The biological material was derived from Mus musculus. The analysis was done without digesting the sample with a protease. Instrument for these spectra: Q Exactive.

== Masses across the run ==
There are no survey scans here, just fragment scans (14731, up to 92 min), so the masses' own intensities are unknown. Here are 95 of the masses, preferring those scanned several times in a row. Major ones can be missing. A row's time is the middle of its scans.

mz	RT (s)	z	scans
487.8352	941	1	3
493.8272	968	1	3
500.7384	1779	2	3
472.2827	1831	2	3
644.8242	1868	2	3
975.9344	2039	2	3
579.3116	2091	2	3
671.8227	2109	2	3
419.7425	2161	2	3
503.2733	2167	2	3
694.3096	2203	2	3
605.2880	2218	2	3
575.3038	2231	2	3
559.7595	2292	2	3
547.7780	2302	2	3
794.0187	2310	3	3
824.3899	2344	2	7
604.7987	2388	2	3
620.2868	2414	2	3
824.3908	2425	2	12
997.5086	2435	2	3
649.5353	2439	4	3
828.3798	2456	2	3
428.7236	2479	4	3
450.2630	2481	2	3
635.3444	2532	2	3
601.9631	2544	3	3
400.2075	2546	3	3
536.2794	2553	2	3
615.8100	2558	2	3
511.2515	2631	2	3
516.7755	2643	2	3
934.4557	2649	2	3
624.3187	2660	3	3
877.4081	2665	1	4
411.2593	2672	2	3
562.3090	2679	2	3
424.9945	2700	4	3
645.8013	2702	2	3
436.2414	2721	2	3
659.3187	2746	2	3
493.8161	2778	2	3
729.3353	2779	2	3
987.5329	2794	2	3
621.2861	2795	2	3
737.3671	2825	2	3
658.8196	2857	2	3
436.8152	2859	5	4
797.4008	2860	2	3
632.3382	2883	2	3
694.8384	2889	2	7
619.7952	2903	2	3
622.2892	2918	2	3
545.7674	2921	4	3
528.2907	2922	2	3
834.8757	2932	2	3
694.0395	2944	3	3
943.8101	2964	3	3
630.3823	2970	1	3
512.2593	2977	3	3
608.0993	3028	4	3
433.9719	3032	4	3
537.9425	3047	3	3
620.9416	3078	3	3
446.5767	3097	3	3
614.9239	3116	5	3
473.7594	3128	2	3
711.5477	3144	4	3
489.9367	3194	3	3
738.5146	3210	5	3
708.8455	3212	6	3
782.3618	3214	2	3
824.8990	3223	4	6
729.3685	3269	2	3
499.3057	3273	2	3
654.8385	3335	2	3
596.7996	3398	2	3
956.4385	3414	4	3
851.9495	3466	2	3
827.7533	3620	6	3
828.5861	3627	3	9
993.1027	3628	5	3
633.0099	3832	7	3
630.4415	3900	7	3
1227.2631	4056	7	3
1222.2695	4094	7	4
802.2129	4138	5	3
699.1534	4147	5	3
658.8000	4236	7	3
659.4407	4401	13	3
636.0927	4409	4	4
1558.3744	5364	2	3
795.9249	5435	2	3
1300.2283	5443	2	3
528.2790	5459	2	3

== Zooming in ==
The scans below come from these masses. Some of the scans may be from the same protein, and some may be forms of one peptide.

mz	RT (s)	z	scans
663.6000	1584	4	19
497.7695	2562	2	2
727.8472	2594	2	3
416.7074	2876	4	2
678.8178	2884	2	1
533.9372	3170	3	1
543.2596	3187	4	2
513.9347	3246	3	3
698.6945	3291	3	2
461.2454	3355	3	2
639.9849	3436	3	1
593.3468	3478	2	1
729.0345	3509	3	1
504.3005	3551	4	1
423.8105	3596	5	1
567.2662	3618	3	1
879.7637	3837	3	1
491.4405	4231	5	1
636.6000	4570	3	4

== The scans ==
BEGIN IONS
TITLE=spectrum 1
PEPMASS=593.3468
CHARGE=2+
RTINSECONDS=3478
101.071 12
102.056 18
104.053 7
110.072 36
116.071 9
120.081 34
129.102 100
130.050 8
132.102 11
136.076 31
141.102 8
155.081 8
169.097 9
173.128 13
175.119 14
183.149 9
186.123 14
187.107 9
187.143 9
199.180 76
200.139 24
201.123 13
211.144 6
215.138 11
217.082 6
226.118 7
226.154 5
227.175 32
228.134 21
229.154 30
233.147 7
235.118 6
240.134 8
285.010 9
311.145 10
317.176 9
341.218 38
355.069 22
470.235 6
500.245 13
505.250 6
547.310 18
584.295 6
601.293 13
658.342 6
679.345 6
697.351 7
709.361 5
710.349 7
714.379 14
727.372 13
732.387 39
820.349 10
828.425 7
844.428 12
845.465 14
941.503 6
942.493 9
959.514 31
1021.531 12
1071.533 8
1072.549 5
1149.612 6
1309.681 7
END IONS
Putative peptide: LINLGQGKETL - 99%
Source protein: Galectin-2 (Lgals2, Q9CQW5)
Peak identities: immonium Q at 101.071; immonium E at 102.056; y1 at 132.102; a2 at 199.180; y2-H2O at 215.138; b2 at 227.175; y2 at 233.147; b3 at 341.218; y5 at 547.310; y6-NH3 at 658.342; y7-H2O at 714.379; y7 at 732.387; y8 at 845.465; y9-H2O at 941.503; y9-NH3 at 942.493; y9 at 959.514

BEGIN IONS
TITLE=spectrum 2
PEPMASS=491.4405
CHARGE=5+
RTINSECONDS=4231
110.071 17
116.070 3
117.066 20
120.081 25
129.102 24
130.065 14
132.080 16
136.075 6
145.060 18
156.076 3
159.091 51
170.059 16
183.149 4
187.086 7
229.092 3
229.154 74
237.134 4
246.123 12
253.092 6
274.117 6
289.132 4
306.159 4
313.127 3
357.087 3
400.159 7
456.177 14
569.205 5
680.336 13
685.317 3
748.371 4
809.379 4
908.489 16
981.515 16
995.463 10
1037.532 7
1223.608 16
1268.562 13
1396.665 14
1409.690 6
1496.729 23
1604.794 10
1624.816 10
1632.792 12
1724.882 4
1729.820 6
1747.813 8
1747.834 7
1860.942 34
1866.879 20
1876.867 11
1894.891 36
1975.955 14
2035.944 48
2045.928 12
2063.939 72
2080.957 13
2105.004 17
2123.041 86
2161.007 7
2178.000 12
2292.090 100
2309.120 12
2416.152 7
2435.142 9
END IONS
Putative peptide: GSWFDHVKSWWEKREEHPL - 99%
Source protein: Sulfotransferase 1B1 (Sult1b1, Q9QWG7)
Peak identities: immonium H at 110.071; a2 at 117.066; immonium F at 120.081; b2 at 145.060; immonium W at 159.091; y2 at 229.154; int HV at 237.134; int SW-CO at 246.123; int DH at 253.092; int SW at 274.117; b3-H2O at 313.127; int FDH at 400.159; y7 at 908.489; y8 at 1037.532; y9 at 1223.608; y10 at 1409.690; y11 at 1496.729; y12 at 1624.816; y14 at 1860.942; y15 at 1975.955; y16 at 2123.041; y17-NH3 at 2292.090; y17 at 2309.120

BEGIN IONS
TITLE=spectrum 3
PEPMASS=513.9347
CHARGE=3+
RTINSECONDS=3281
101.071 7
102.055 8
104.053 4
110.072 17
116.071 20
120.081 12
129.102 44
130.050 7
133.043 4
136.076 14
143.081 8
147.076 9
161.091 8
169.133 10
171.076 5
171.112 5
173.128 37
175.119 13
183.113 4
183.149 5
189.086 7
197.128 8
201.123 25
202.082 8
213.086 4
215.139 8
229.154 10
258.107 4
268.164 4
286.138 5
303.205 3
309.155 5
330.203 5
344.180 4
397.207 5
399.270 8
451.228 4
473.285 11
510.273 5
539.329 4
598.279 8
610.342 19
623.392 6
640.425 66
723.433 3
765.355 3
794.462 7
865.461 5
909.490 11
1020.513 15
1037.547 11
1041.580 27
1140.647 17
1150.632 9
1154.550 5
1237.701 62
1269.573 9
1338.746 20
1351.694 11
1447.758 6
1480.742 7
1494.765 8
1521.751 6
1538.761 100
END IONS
Putative peptide: STSNIQDALHGQLR - 99%
Source protein: PDZ and LIM domain protein 3 (Pdlim3, O70209)
Peak identities: immonium Q at 101.071; immonium H at 110.072; a2 at 161.091; b2-H2O at 171.076; y1 at 175.119; b2 at 189.086; b3-H2O at 258.107; y4 at 473.285; y9-H2O++ at 510.273; y5 at 610.342; y7 at 794.462; y8 at 909.490; y9-NH3 at 1020.513; y9 at 1037.547; y10 at 1150.632; y12 at 1351.694

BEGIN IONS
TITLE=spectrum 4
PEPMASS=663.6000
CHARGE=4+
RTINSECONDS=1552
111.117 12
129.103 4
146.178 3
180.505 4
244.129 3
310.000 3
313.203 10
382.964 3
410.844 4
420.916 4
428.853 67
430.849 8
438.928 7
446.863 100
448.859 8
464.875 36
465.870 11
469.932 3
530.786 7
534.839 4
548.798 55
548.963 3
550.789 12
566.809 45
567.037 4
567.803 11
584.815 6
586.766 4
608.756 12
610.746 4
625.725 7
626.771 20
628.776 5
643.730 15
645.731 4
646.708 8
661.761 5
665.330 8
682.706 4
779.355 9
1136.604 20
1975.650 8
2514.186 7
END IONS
Putative peptide: none found

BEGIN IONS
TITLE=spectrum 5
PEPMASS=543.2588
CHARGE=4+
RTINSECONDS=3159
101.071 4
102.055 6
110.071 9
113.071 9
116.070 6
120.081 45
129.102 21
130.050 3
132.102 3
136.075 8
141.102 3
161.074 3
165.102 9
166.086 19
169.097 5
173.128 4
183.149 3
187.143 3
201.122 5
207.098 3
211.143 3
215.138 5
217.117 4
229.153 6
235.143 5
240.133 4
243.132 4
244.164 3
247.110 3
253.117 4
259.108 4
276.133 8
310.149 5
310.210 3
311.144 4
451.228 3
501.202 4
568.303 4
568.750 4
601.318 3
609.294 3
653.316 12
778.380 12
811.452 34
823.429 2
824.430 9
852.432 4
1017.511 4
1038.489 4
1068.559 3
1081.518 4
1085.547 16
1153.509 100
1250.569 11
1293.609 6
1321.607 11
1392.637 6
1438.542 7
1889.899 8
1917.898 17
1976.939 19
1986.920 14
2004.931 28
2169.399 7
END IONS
Putative peptide: RMLHDNRDDPAAPRQSGSF - 99%
Source protein: PDZ and LIM domain protein 3 (Pdlim3, O70209)
Peak identities: immonium Q at 101.071; immonium H at 110.071; immonium F at 120.081; int PA-CO at 141.102; y1 at 166.086; int PA at 169.097; b3++ at 201.122; int PAA at 240.133; y2 at 253.117; int DNRD at 501.202; b9-NH3++ at 568.750; b5 at 653.316; y7 at 778.380; y10 at 1017.511; b8 at 1038.489; b9 at 1153.509; b10 at 1250.569; a11 at 1293.609; b11 at 1321.607; b12 at 1392.637; a17 at 1889.899; b17 at 1917.898; a18 at 1976.939; b18-H2O at 1986.920; b18 at 2004.931

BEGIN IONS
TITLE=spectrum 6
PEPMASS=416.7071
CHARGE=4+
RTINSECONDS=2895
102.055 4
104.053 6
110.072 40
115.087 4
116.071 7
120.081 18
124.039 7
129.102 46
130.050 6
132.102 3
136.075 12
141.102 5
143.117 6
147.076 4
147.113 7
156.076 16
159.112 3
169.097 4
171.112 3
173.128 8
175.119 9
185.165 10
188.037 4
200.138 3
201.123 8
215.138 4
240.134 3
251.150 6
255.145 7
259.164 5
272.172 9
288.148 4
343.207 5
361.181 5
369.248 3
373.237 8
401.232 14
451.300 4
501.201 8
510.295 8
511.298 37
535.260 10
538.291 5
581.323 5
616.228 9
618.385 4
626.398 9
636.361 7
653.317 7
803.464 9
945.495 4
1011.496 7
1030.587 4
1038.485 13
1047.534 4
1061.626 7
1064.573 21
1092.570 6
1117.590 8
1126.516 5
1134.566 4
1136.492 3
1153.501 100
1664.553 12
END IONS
Compared with scan 5, this peptide measures about 506.21 Da lighter. Shared peaks include scan 5's b3++, b5 and b8. Shifted by that mass: that scan's y7 to 272.172 (y2 here), y10 to 511.298 (y5 here).
Putative peptide: RMLHDNRDDPAAPR - 99%
Source protein: PDZ and LIM domain protein 3 (Pdlim3, O70209)
Peak identities: immonium M at 104.053; immonium H at 110.072; int PA-CO at 141.102; int PA at 169.097; y1 at 175.119; b3++ at 201.123; int PAA at 240.134; int LH at 251.150; y2-NH3 at 255.145; y2 at 272.172; b2 at 288.148; y3 at 343.207; a3 at 373.237; b3 at 401.232; int DNRD at 501.201; a4 at 510.295; y5 at 511.298; b4 at 538.291; b5 at 653.317; y9 at 1011.496; b8 at 1038.485; y10 at 1126.516; b9-NH3 at 1136.492

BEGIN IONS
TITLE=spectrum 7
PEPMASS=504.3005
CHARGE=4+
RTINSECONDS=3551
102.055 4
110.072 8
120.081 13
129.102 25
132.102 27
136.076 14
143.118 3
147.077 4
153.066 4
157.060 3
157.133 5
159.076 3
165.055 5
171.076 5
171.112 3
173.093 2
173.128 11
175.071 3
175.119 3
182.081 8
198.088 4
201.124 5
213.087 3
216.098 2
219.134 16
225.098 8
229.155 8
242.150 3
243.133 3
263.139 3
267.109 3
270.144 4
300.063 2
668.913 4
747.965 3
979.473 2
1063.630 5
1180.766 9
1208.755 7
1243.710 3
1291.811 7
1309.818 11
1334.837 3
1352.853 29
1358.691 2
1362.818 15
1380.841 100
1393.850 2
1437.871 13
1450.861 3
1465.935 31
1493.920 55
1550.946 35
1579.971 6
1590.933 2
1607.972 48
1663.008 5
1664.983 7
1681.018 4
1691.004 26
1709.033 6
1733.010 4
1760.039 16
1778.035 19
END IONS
Putative peptide: RKIINKREGITAIGGTSSI - 99%
Source protein: Plastin-1 (Pls1, Q3V0K9)
Peak identities: immonium E at 102.055; y1 at 132.102; int GI-CO at 143.118; int SS-CO at 147.077; int SS-H2O at 157.060; int GT at 159.076; int GI at 171.112; int TA at 173.093; int SS at 175.071; int GGT-H2O at 198.088; y2-H2O at 201.124; int GGT at 216.098; y2 at 219.134; int AIG at 242.150; a10 at 1180.766; b10 at 1208.755; b11-H2O at 1291.811; b11 at 1309.818; a12 at 1352.853; b12-H2O at 1362.818; b12 at 1380.841; a13 at 1465.935; b13 at 1493.920; b14 at 1550.946; a15 at 1579.971; b15-NH3 at 1590.933; b15 at 1607.972; a16 at 1681.018; b16-H2O at 1691.004; b16 at 1709.033; b17-H2O at 1778.035

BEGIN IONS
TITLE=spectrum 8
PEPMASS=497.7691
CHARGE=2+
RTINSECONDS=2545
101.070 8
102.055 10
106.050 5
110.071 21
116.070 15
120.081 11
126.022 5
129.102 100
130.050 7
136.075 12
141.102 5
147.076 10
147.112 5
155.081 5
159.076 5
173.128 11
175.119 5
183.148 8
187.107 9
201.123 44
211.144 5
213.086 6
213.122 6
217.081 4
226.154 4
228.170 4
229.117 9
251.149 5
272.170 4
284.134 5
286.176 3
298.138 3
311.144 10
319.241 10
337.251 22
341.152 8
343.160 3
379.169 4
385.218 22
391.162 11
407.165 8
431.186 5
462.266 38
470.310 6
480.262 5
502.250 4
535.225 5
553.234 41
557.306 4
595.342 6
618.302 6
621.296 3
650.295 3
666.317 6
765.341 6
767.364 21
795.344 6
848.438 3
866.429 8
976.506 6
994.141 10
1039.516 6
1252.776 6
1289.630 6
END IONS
Putative peptide: KVTLPDGHQ - 99%
Source protein: Galectin-2 (Lgals2, Q9CQW5)
Peak identities: immonium Q at 101.070; immonium H at 110.071; y1-NH3 at 130.050; y1 at 147.076; b2-NH3 at 211.144; b2 at 228.170; y2 at 284.134; y3 at 341.152; int PDGH at 407.165; y5-H2O at 535.225; y5 at 553.234; y6 at 666.317; y7 at 767.364; y8 at 866.429

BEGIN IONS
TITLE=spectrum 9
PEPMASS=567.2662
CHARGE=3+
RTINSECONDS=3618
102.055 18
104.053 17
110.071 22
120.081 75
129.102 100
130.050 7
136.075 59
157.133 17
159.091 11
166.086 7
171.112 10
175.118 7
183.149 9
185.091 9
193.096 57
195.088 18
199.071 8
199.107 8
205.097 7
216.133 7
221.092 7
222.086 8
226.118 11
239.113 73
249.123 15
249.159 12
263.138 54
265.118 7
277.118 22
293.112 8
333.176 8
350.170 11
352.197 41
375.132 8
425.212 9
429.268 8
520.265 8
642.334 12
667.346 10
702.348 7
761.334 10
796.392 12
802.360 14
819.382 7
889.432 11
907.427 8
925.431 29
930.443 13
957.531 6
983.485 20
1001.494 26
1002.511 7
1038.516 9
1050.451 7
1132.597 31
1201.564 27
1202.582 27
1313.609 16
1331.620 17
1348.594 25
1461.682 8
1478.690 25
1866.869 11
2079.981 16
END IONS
Putative peptide: THLPTAMMDHSKSPF - 90%
Source protein: Sulfotransferase 1B1 (Sult1b1, Q9QWG7)
Peak identities: immonium M at 104.053; immonium H at 110.071; immonium F at 120.081; y1 at 166.086; b2 at 239.113; y2 at 263.138; y3 at 350.170; b3 at 352.197; y6 at 702.348; y12 at 1348.594; y13 at 1461.682

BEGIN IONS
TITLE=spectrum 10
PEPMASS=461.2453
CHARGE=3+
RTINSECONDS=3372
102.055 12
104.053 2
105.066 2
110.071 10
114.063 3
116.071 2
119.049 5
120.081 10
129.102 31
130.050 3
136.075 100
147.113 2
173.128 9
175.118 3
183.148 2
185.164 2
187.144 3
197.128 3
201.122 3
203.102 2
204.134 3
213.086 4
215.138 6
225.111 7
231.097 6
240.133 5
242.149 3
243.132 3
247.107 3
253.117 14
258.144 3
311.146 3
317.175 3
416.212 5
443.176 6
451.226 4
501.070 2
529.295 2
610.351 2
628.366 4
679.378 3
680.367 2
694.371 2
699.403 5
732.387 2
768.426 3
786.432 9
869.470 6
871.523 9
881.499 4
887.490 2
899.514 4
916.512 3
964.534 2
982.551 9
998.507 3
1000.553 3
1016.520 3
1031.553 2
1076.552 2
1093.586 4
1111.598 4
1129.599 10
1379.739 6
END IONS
Putative peptide: KEKLEASITEYA - 99%
Source protein: Thioredoxin (Txn, P10639)
Peak identities: immonium E at 102.055; immonium Y at 136.075; int SI-CO at 173.128; int IT-CO at 187.144; int IT-H2O at 197.128; int SI at 201.122; int TE-CO at 203.102; int TE-H2O at 213.086; int IT at 215.138; int TE at 231.097; b2-H2O at 240.133; int LE at 243.132; y2 at 253.117; b2 at 258.144; b5-H2O at 610.351; b5 at 628.366; b6 at 699.403; b7-H2O at 768.426; b7 at 786.432; a8 at 871.523; b8-H2O at 881.499; b8 at 899.514; b9-H2O at 982.551; b9 at 1000.553; b10-H2O at 1111.598; b10 at 1129.599

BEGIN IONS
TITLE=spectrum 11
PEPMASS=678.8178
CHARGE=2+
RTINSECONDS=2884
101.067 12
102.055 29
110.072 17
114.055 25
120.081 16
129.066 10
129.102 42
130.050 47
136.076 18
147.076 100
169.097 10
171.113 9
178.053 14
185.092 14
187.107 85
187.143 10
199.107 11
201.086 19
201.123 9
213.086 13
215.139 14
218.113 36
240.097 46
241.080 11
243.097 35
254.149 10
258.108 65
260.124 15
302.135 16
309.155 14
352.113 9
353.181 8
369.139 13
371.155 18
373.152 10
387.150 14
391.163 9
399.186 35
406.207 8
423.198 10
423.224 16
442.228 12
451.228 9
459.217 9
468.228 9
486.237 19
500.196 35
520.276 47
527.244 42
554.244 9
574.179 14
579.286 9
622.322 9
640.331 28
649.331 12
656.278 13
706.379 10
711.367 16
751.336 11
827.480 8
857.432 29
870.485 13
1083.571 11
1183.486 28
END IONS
Putative peptide: [Acetyl]-AEQEPTAEQLAQ - 99%
Source protein: Rho GDP-dissociation inhibitor 1 (Arhgdia, Q99PT1)
Peak identities: immonium E at 102.055; b1 at 114.055; y1-H2O at 129.066; y1-NH3 at 130.050; y1 at 147.076; y2-NH3 at 201.086; y2 at 218.113; b2 at 243.097; int TAE at 302.135; int EQE-H2O at 369.139; b3 at 371.155; int EQE at 387.150; int EPTA at 399.186; y4-NH3 at 442.228; b4 at 500.196; int PTAEQ at 527.244; int PTAEQL at 640.331; y8 at 857.432

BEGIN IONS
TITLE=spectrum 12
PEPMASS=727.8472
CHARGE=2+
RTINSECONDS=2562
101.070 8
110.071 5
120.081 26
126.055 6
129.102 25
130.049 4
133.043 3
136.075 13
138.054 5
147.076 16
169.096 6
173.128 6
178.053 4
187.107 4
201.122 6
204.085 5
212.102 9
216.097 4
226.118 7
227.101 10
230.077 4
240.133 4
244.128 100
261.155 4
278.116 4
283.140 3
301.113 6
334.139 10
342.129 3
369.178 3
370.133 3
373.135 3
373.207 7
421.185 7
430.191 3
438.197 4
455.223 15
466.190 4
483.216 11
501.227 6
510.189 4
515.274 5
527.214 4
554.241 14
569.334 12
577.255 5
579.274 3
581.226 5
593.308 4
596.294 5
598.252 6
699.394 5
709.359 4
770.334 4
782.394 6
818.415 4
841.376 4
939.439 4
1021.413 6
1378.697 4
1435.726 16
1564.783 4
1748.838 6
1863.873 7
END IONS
Putative peptide: SLNDALAGSGNPNPQ - 99%
Source protein: Galectin-3 (Lgals3, P16110)
Peak identities: immonium Q at 101.070; y1-NH3 at 130.049; y1 at 147.076; a2 at 173.128; b2 at 201.122; int AGS at 216.097; y2-H2O at 226.118; y2-NH3 at 227.101; y2 at 244.128; int NDA at 301.113; b4 at 430.191; y4-NH3 at 438.197; y4 at 455.223; b5-H2O at 483.216; b5 at 501.227; y8 at 770.334; y9 at 841.376

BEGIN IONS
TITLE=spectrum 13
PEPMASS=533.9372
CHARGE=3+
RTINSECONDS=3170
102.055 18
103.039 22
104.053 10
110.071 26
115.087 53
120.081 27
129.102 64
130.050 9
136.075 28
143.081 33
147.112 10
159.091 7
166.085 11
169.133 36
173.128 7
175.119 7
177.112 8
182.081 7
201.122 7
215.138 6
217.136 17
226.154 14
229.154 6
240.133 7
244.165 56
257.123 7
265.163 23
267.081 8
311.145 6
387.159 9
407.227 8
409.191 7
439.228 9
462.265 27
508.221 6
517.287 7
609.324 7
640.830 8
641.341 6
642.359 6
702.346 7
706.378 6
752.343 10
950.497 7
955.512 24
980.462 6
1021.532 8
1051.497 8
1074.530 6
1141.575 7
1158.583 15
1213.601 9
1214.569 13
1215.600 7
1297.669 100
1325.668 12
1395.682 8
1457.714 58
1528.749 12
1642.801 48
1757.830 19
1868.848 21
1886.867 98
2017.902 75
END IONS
Putative peptide: AAGGQGHAMIVEAYPK - 99%
Source protein: Trifunctional enzyme subunit beta, mitochondrial (Hadhb, Q99JY0)
Peak identities: immonium E at 102.055; immonium M at 104.053; immonium H at 110.071; a2 at 115.087; y1-H2O at 129.102; immonium Y at 136.075; b2 at 143.081; y1 at 147.112; y2-H2O at 226.154; y2 at 244.165; b4 at 257.123; y3 at 407.227; y6 at 706.378; y8 at 950.497; y9 at 1021.532; y10-NH3 at 1141.575; y10 at 1158.583; y12-H2O at 1325.668; y14 at 1457.714; y15 at 1528.749

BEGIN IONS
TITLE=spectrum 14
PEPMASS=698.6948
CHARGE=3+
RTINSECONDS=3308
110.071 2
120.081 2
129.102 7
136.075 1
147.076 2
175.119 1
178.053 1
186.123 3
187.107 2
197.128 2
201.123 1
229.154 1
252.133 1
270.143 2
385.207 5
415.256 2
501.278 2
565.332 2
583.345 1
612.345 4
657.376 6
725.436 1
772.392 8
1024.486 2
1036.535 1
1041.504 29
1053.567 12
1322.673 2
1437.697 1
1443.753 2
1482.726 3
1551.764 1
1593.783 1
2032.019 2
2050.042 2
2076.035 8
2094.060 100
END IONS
Putative peptide: RVLQDLVNDGPDDRPAGTR - 90%
Source protein: PDZ and LIM domain protein 3 (Pdlim3, O70209)
Peak identities: b2-NH3++ at 120.081; y1 at 175.119; y5 at 501.278; b5 at 612.345; y6 at 657.376; b6 at 725.436; y10-NH3 at 1024.486; b9-NH3 at 1036.535; y10 at 1041.504; b9 at 1053.567; b12 at 1322.673; b13 at 1437.697; y14 at 1482.726; b14 at 1593.783; prec at 2094.060

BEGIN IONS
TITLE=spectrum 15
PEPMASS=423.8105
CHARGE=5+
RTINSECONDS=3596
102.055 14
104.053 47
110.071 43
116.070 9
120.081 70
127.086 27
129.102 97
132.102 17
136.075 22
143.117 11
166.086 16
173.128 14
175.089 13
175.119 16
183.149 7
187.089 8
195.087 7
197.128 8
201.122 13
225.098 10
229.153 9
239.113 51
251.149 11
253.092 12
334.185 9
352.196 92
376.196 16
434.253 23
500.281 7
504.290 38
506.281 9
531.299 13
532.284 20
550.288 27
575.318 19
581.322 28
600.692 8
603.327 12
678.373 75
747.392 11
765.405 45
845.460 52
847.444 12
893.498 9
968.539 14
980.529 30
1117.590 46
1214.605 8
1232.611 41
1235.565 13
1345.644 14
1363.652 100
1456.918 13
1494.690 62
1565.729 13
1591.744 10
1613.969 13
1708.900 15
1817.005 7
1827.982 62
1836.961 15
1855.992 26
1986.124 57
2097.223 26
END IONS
Relative to scan 9, the neutral mass is about 415.24 Da heavier. Recurring here: scan 9's b2 and b3. Shifted by that mass: that scan's y1 to 581.322 (y4 here), y2 to 678.373 (y5 here), y3 to 765.405 (y6 here), y6 to 1117.590 (y9 here).
Putative peptide: THLPTAMMDHSKSPFMRK - 99%
Source protein: Sulfotransferase 1B1 (Sult1b1, Q9QWG7)
Peak identities: immonium M at 104.053; immonium H at 110.071; immonium F at 120.081; y1-H2O at 129.102; int HS at 225.098; b2 at 239.113; int HL at 251.149; int DH at 253.092; b3-H2O at 334.185; b3 at 352.196; y3 at 434.253; b5-H2O at 532.284; y4 at 581.322; b6-H2O at 603.327; y5 at 678.373; y6-H2O at 747.392; y6 at 765.405; y7 at 893.498; y8 at 980.529; y9 at 1117.590; y10-H2O at 1214.605; y10 at 1232.611; y11-H2O at 1345.644; y11 at 1363.652; y12 at 1494.690; y13 at 1565.729

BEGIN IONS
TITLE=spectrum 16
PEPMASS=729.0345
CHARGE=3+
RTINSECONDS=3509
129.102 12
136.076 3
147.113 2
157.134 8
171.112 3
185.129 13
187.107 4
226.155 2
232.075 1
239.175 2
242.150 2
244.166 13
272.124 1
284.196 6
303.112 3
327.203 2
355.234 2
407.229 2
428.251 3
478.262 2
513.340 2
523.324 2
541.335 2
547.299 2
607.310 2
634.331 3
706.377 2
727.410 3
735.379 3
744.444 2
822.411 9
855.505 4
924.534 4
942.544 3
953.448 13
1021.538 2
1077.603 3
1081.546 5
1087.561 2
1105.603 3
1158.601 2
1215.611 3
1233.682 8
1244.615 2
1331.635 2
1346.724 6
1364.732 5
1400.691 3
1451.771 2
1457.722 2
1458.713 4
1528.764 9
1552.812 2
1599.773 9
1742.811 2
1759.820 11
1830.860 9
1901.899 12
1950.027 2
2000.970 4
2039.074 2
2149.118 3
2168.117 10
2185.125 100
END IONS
Against scan 13, this peptide measures about 585.29 Da heavier. Recurring here: that scan's y1, y2, y3, y6, y9, y10, y14 and y15.
Putative peptide: ALVAAC[Carbamidomethyl]AAGGQGHAMIVEAYPK - 99%
Source protein: Trifunctional enzyme subunit beta, mitochondrial (Hadhb, Q99JY0)
Peak identities: y1-H2O at 129.102; immonium Y at 136.076; y1 at 147.113; a2 at 157.134; b2 at 185.129; y2-H2O at 226.155; int VAA at 242.150; y2 at 244.166; b3 at 284.196; int AAC[Carbamidomethyl] at 303.112; b4 at 355.234; y3 at 407.229; y4 at 478.262; y5 at 607.310; y6 at 706.377; b11-NH3 at 953.448; y9 at 1021.538; y10 at 1158.601; y11 at 1215.611; y13 at 1400.691; y14 at 1457.722; y15 at 1528.764; y17-NH3 at 1742.811; y17 at 1759.820; y18 at 1830.860; y19 at 1901.899; y20 at 2000.970

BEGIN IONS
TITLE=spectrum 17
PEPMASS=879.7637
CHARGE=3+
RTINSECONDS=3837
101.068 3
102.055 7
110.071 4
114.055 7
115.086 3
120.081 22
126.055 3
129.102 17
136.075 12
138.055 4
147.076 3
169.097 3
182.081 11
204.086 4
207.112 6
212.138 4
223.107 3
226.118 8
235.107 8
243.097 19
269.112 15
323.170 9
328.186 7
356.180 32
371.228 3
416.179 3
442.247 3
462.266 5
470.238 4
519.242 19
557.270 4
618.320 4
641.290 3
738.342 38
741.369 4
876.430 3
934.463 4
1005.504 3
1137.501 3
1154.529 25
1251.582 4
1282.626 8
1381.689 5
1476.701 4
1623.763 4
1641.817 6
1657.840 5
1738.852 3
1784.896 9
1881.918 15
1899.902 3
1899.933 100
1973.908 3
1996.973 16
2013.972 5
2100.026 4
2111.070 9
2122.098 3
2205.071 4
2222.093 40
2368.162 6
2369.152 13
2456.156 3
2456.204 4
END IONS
Putative peptide: [Acetyl]-AELYVKPGNKERGWNDPPQFSY - 99%
Source protein: Steroid receptor RNA activator 1 (Sra1, Q80VJ2)
Peak identities: immonium E at 102.055; b1 at 114.055; immonium F at 120.081; immonium Y at 136.075; y1 at 182.081; int FS-CO at 207.112; int PQ at 226.118; int FS at 235.107; b2 at 243.097; y2 at 269.112; int PPQ at 323.170; a3 at 328.186; b3 at 356.180; y3 at 416.179; int PPQF at 470.238; b4 at 519.242; int PPQFS at 557.270; b5 at 618.320; y5 at 641.290; y6 at 738.342; y13 at 1623.763; b15 at 1784.896; b16-H2O at 1881.918; b16 at 1899.933; b17 at 1996.973; b19-NH3 at 2205.071; b19 at 2222.093; b20 at 2369.152; b21 at 2456.204

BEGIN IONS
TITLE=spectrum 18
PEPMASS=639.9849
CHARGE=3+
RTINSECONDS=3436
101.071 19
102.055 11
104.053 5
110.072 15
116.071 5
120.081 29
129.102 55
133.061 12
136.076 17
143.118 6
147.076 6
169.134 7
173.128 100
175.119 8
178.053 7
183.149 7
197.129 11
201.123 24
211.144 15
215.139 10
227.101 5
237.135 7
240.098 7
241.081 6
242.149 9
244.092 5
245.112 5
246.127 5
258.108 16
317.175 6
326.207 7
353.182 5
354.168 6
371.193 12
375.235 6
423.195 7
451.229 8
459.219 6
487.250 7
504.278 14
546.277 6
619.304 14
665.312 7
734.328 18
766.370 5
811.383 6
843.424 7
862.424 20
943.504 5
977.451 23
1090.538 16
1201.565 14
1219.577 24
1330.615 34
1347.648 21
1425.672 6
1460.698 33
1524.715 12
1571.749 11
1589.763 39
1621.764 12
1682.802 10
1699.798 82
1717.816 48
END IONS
Putative peptide: SIQEIQELDKDDESLR - 99%
Source protein: Rho GDP-dissociation inhibitor 1 (Arhgdia, Q99PT1)
Peak identities: immonium Q at 101.071; immonium E at 102.055; a2 at 173.128; y1 at 175.119; b2 at 201.123; int QE-H2O at 240.098; int IQ at 242.149; int QE at 258.108; int IQE-H2O at 353.182; int IQE at 371.193; y3 at 375.235; y4-NH3 at 487.250; y4 at 504.278; y5 at 619.304; y11-H2O++ at 665.312; y6 at 734.328; b7-NH3 at 811.383; y7 at 862.424; y8 at 977.451; y9 at 1090.538; y10-H2O at 1201.565; y10 at 1219.577; y11-NH3 at 1330.615; y11 at 1347.648; y13-H2O at 1571.749; y13 at 1589.763; y14-H2O at 1699.798; y14 at 1717.816

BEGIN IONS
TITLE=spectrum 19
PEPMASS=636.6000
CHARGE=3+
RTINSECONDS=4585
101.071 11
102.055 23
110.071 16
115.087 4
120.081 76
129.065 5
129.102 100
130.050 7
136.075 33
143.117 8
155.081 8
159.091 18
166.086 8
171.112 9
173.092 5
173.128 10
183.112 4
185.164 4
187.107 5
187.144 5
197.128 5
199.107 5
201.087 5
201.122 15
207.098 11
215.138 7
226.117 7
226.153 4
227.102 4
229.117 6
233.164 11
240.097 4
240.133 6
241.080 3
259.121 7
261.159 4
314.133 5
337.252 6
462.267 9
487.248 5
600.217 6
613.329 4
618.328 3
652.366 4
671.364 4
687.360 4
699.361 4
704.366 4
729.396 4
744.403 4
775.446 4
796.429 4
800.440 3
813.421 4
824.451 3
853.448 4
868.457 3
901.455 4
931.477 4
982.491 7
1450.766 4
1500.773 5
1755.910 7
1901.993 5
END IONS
Putative peptide: no confident match

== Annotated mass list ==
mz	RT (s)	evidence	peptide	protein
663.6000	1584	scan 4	not assigned	-
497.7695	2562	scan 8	KVTLPDGHQ	Lgals2
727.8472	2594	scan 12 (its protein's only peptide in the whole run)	SLNDALAGSGNPNPQ	Lgals3 (rests on one peptide)
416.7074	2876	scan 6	RMLHDNRDDPAAPR	Pdlim3
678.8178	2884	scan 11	[Acetyl]-AEQEPTAEQLAQ	Arhgdia
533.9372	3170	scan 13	AAGGQGHAMIVEAYPK	Hadhb
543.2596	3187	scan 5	RMLHDNRDDPAAPRQSGSF	Pdlim3
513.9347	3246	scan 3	STSNIQDALHGQLR	Pdlim3
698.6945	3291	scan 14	RVLQDLVNDGPDDRPAGTR	Pdlim3
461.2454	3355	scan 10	KEKLEASITEYA	Txn
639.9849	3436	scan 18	SIQEIQELDKDDESLR	Arhgdia
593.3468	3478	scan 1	LINLGQGKETL	Lgals2
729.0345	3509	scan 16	ALVAAC[Carbamidomethyl]AAGGQGHAMIVEAYPK	Hadhb
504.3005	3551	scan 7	RKIINKREGITAIGGTSSI	Pls1
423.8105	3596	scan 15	THLPTAMMDHSKSPFMRK	Sult1b1
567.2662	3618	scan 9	THLPTAMMDHSKSPF	Sult1b1
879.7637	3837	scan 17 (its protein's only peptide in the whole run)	[Acetyl]-AELYVKPGNKERGWNDPPQFSY	Sra1 (rests on one peptide)
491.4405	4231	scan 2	GSWFDHVKSWWEKREEHPL	Sult1b1
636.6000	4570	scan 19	not assigned	-

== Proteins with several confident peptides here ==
- Scans 1 and 8: 2 peptides of Galectin-2 (Lgals2, Q9CQW5). These scans cover residues 32-42 and 94-102 of its 130 residues.
- Scans 2, 9 and 15: 3 peptides of Sulfotransferase 1B1 (Sult1b1, Q9QWG7). These scans cover residues 171-189 and 242-259 of its 299 residues.
- Scans 3, 5, 6 and 14: 4 peptides of PDZ and LIM domain protein 3 (Pdlim3, O70209). These scans cover residues 151-164 and 187-224 of its 316 residues.
- Scans 11 and 18: 2 peptides of Rho GDP-dissociation inhibitor 1 (Arhgdia, Q99PT1). These scans cover residues 2-13 and 34-49 of its 204 residues.
- Scans 13 and 16: 2 peptides of Trifunctional enzyme subunit beta, mitochondrial (Hadhb, Q99JY0). These scans cover residues 454-475 of its 475 residues.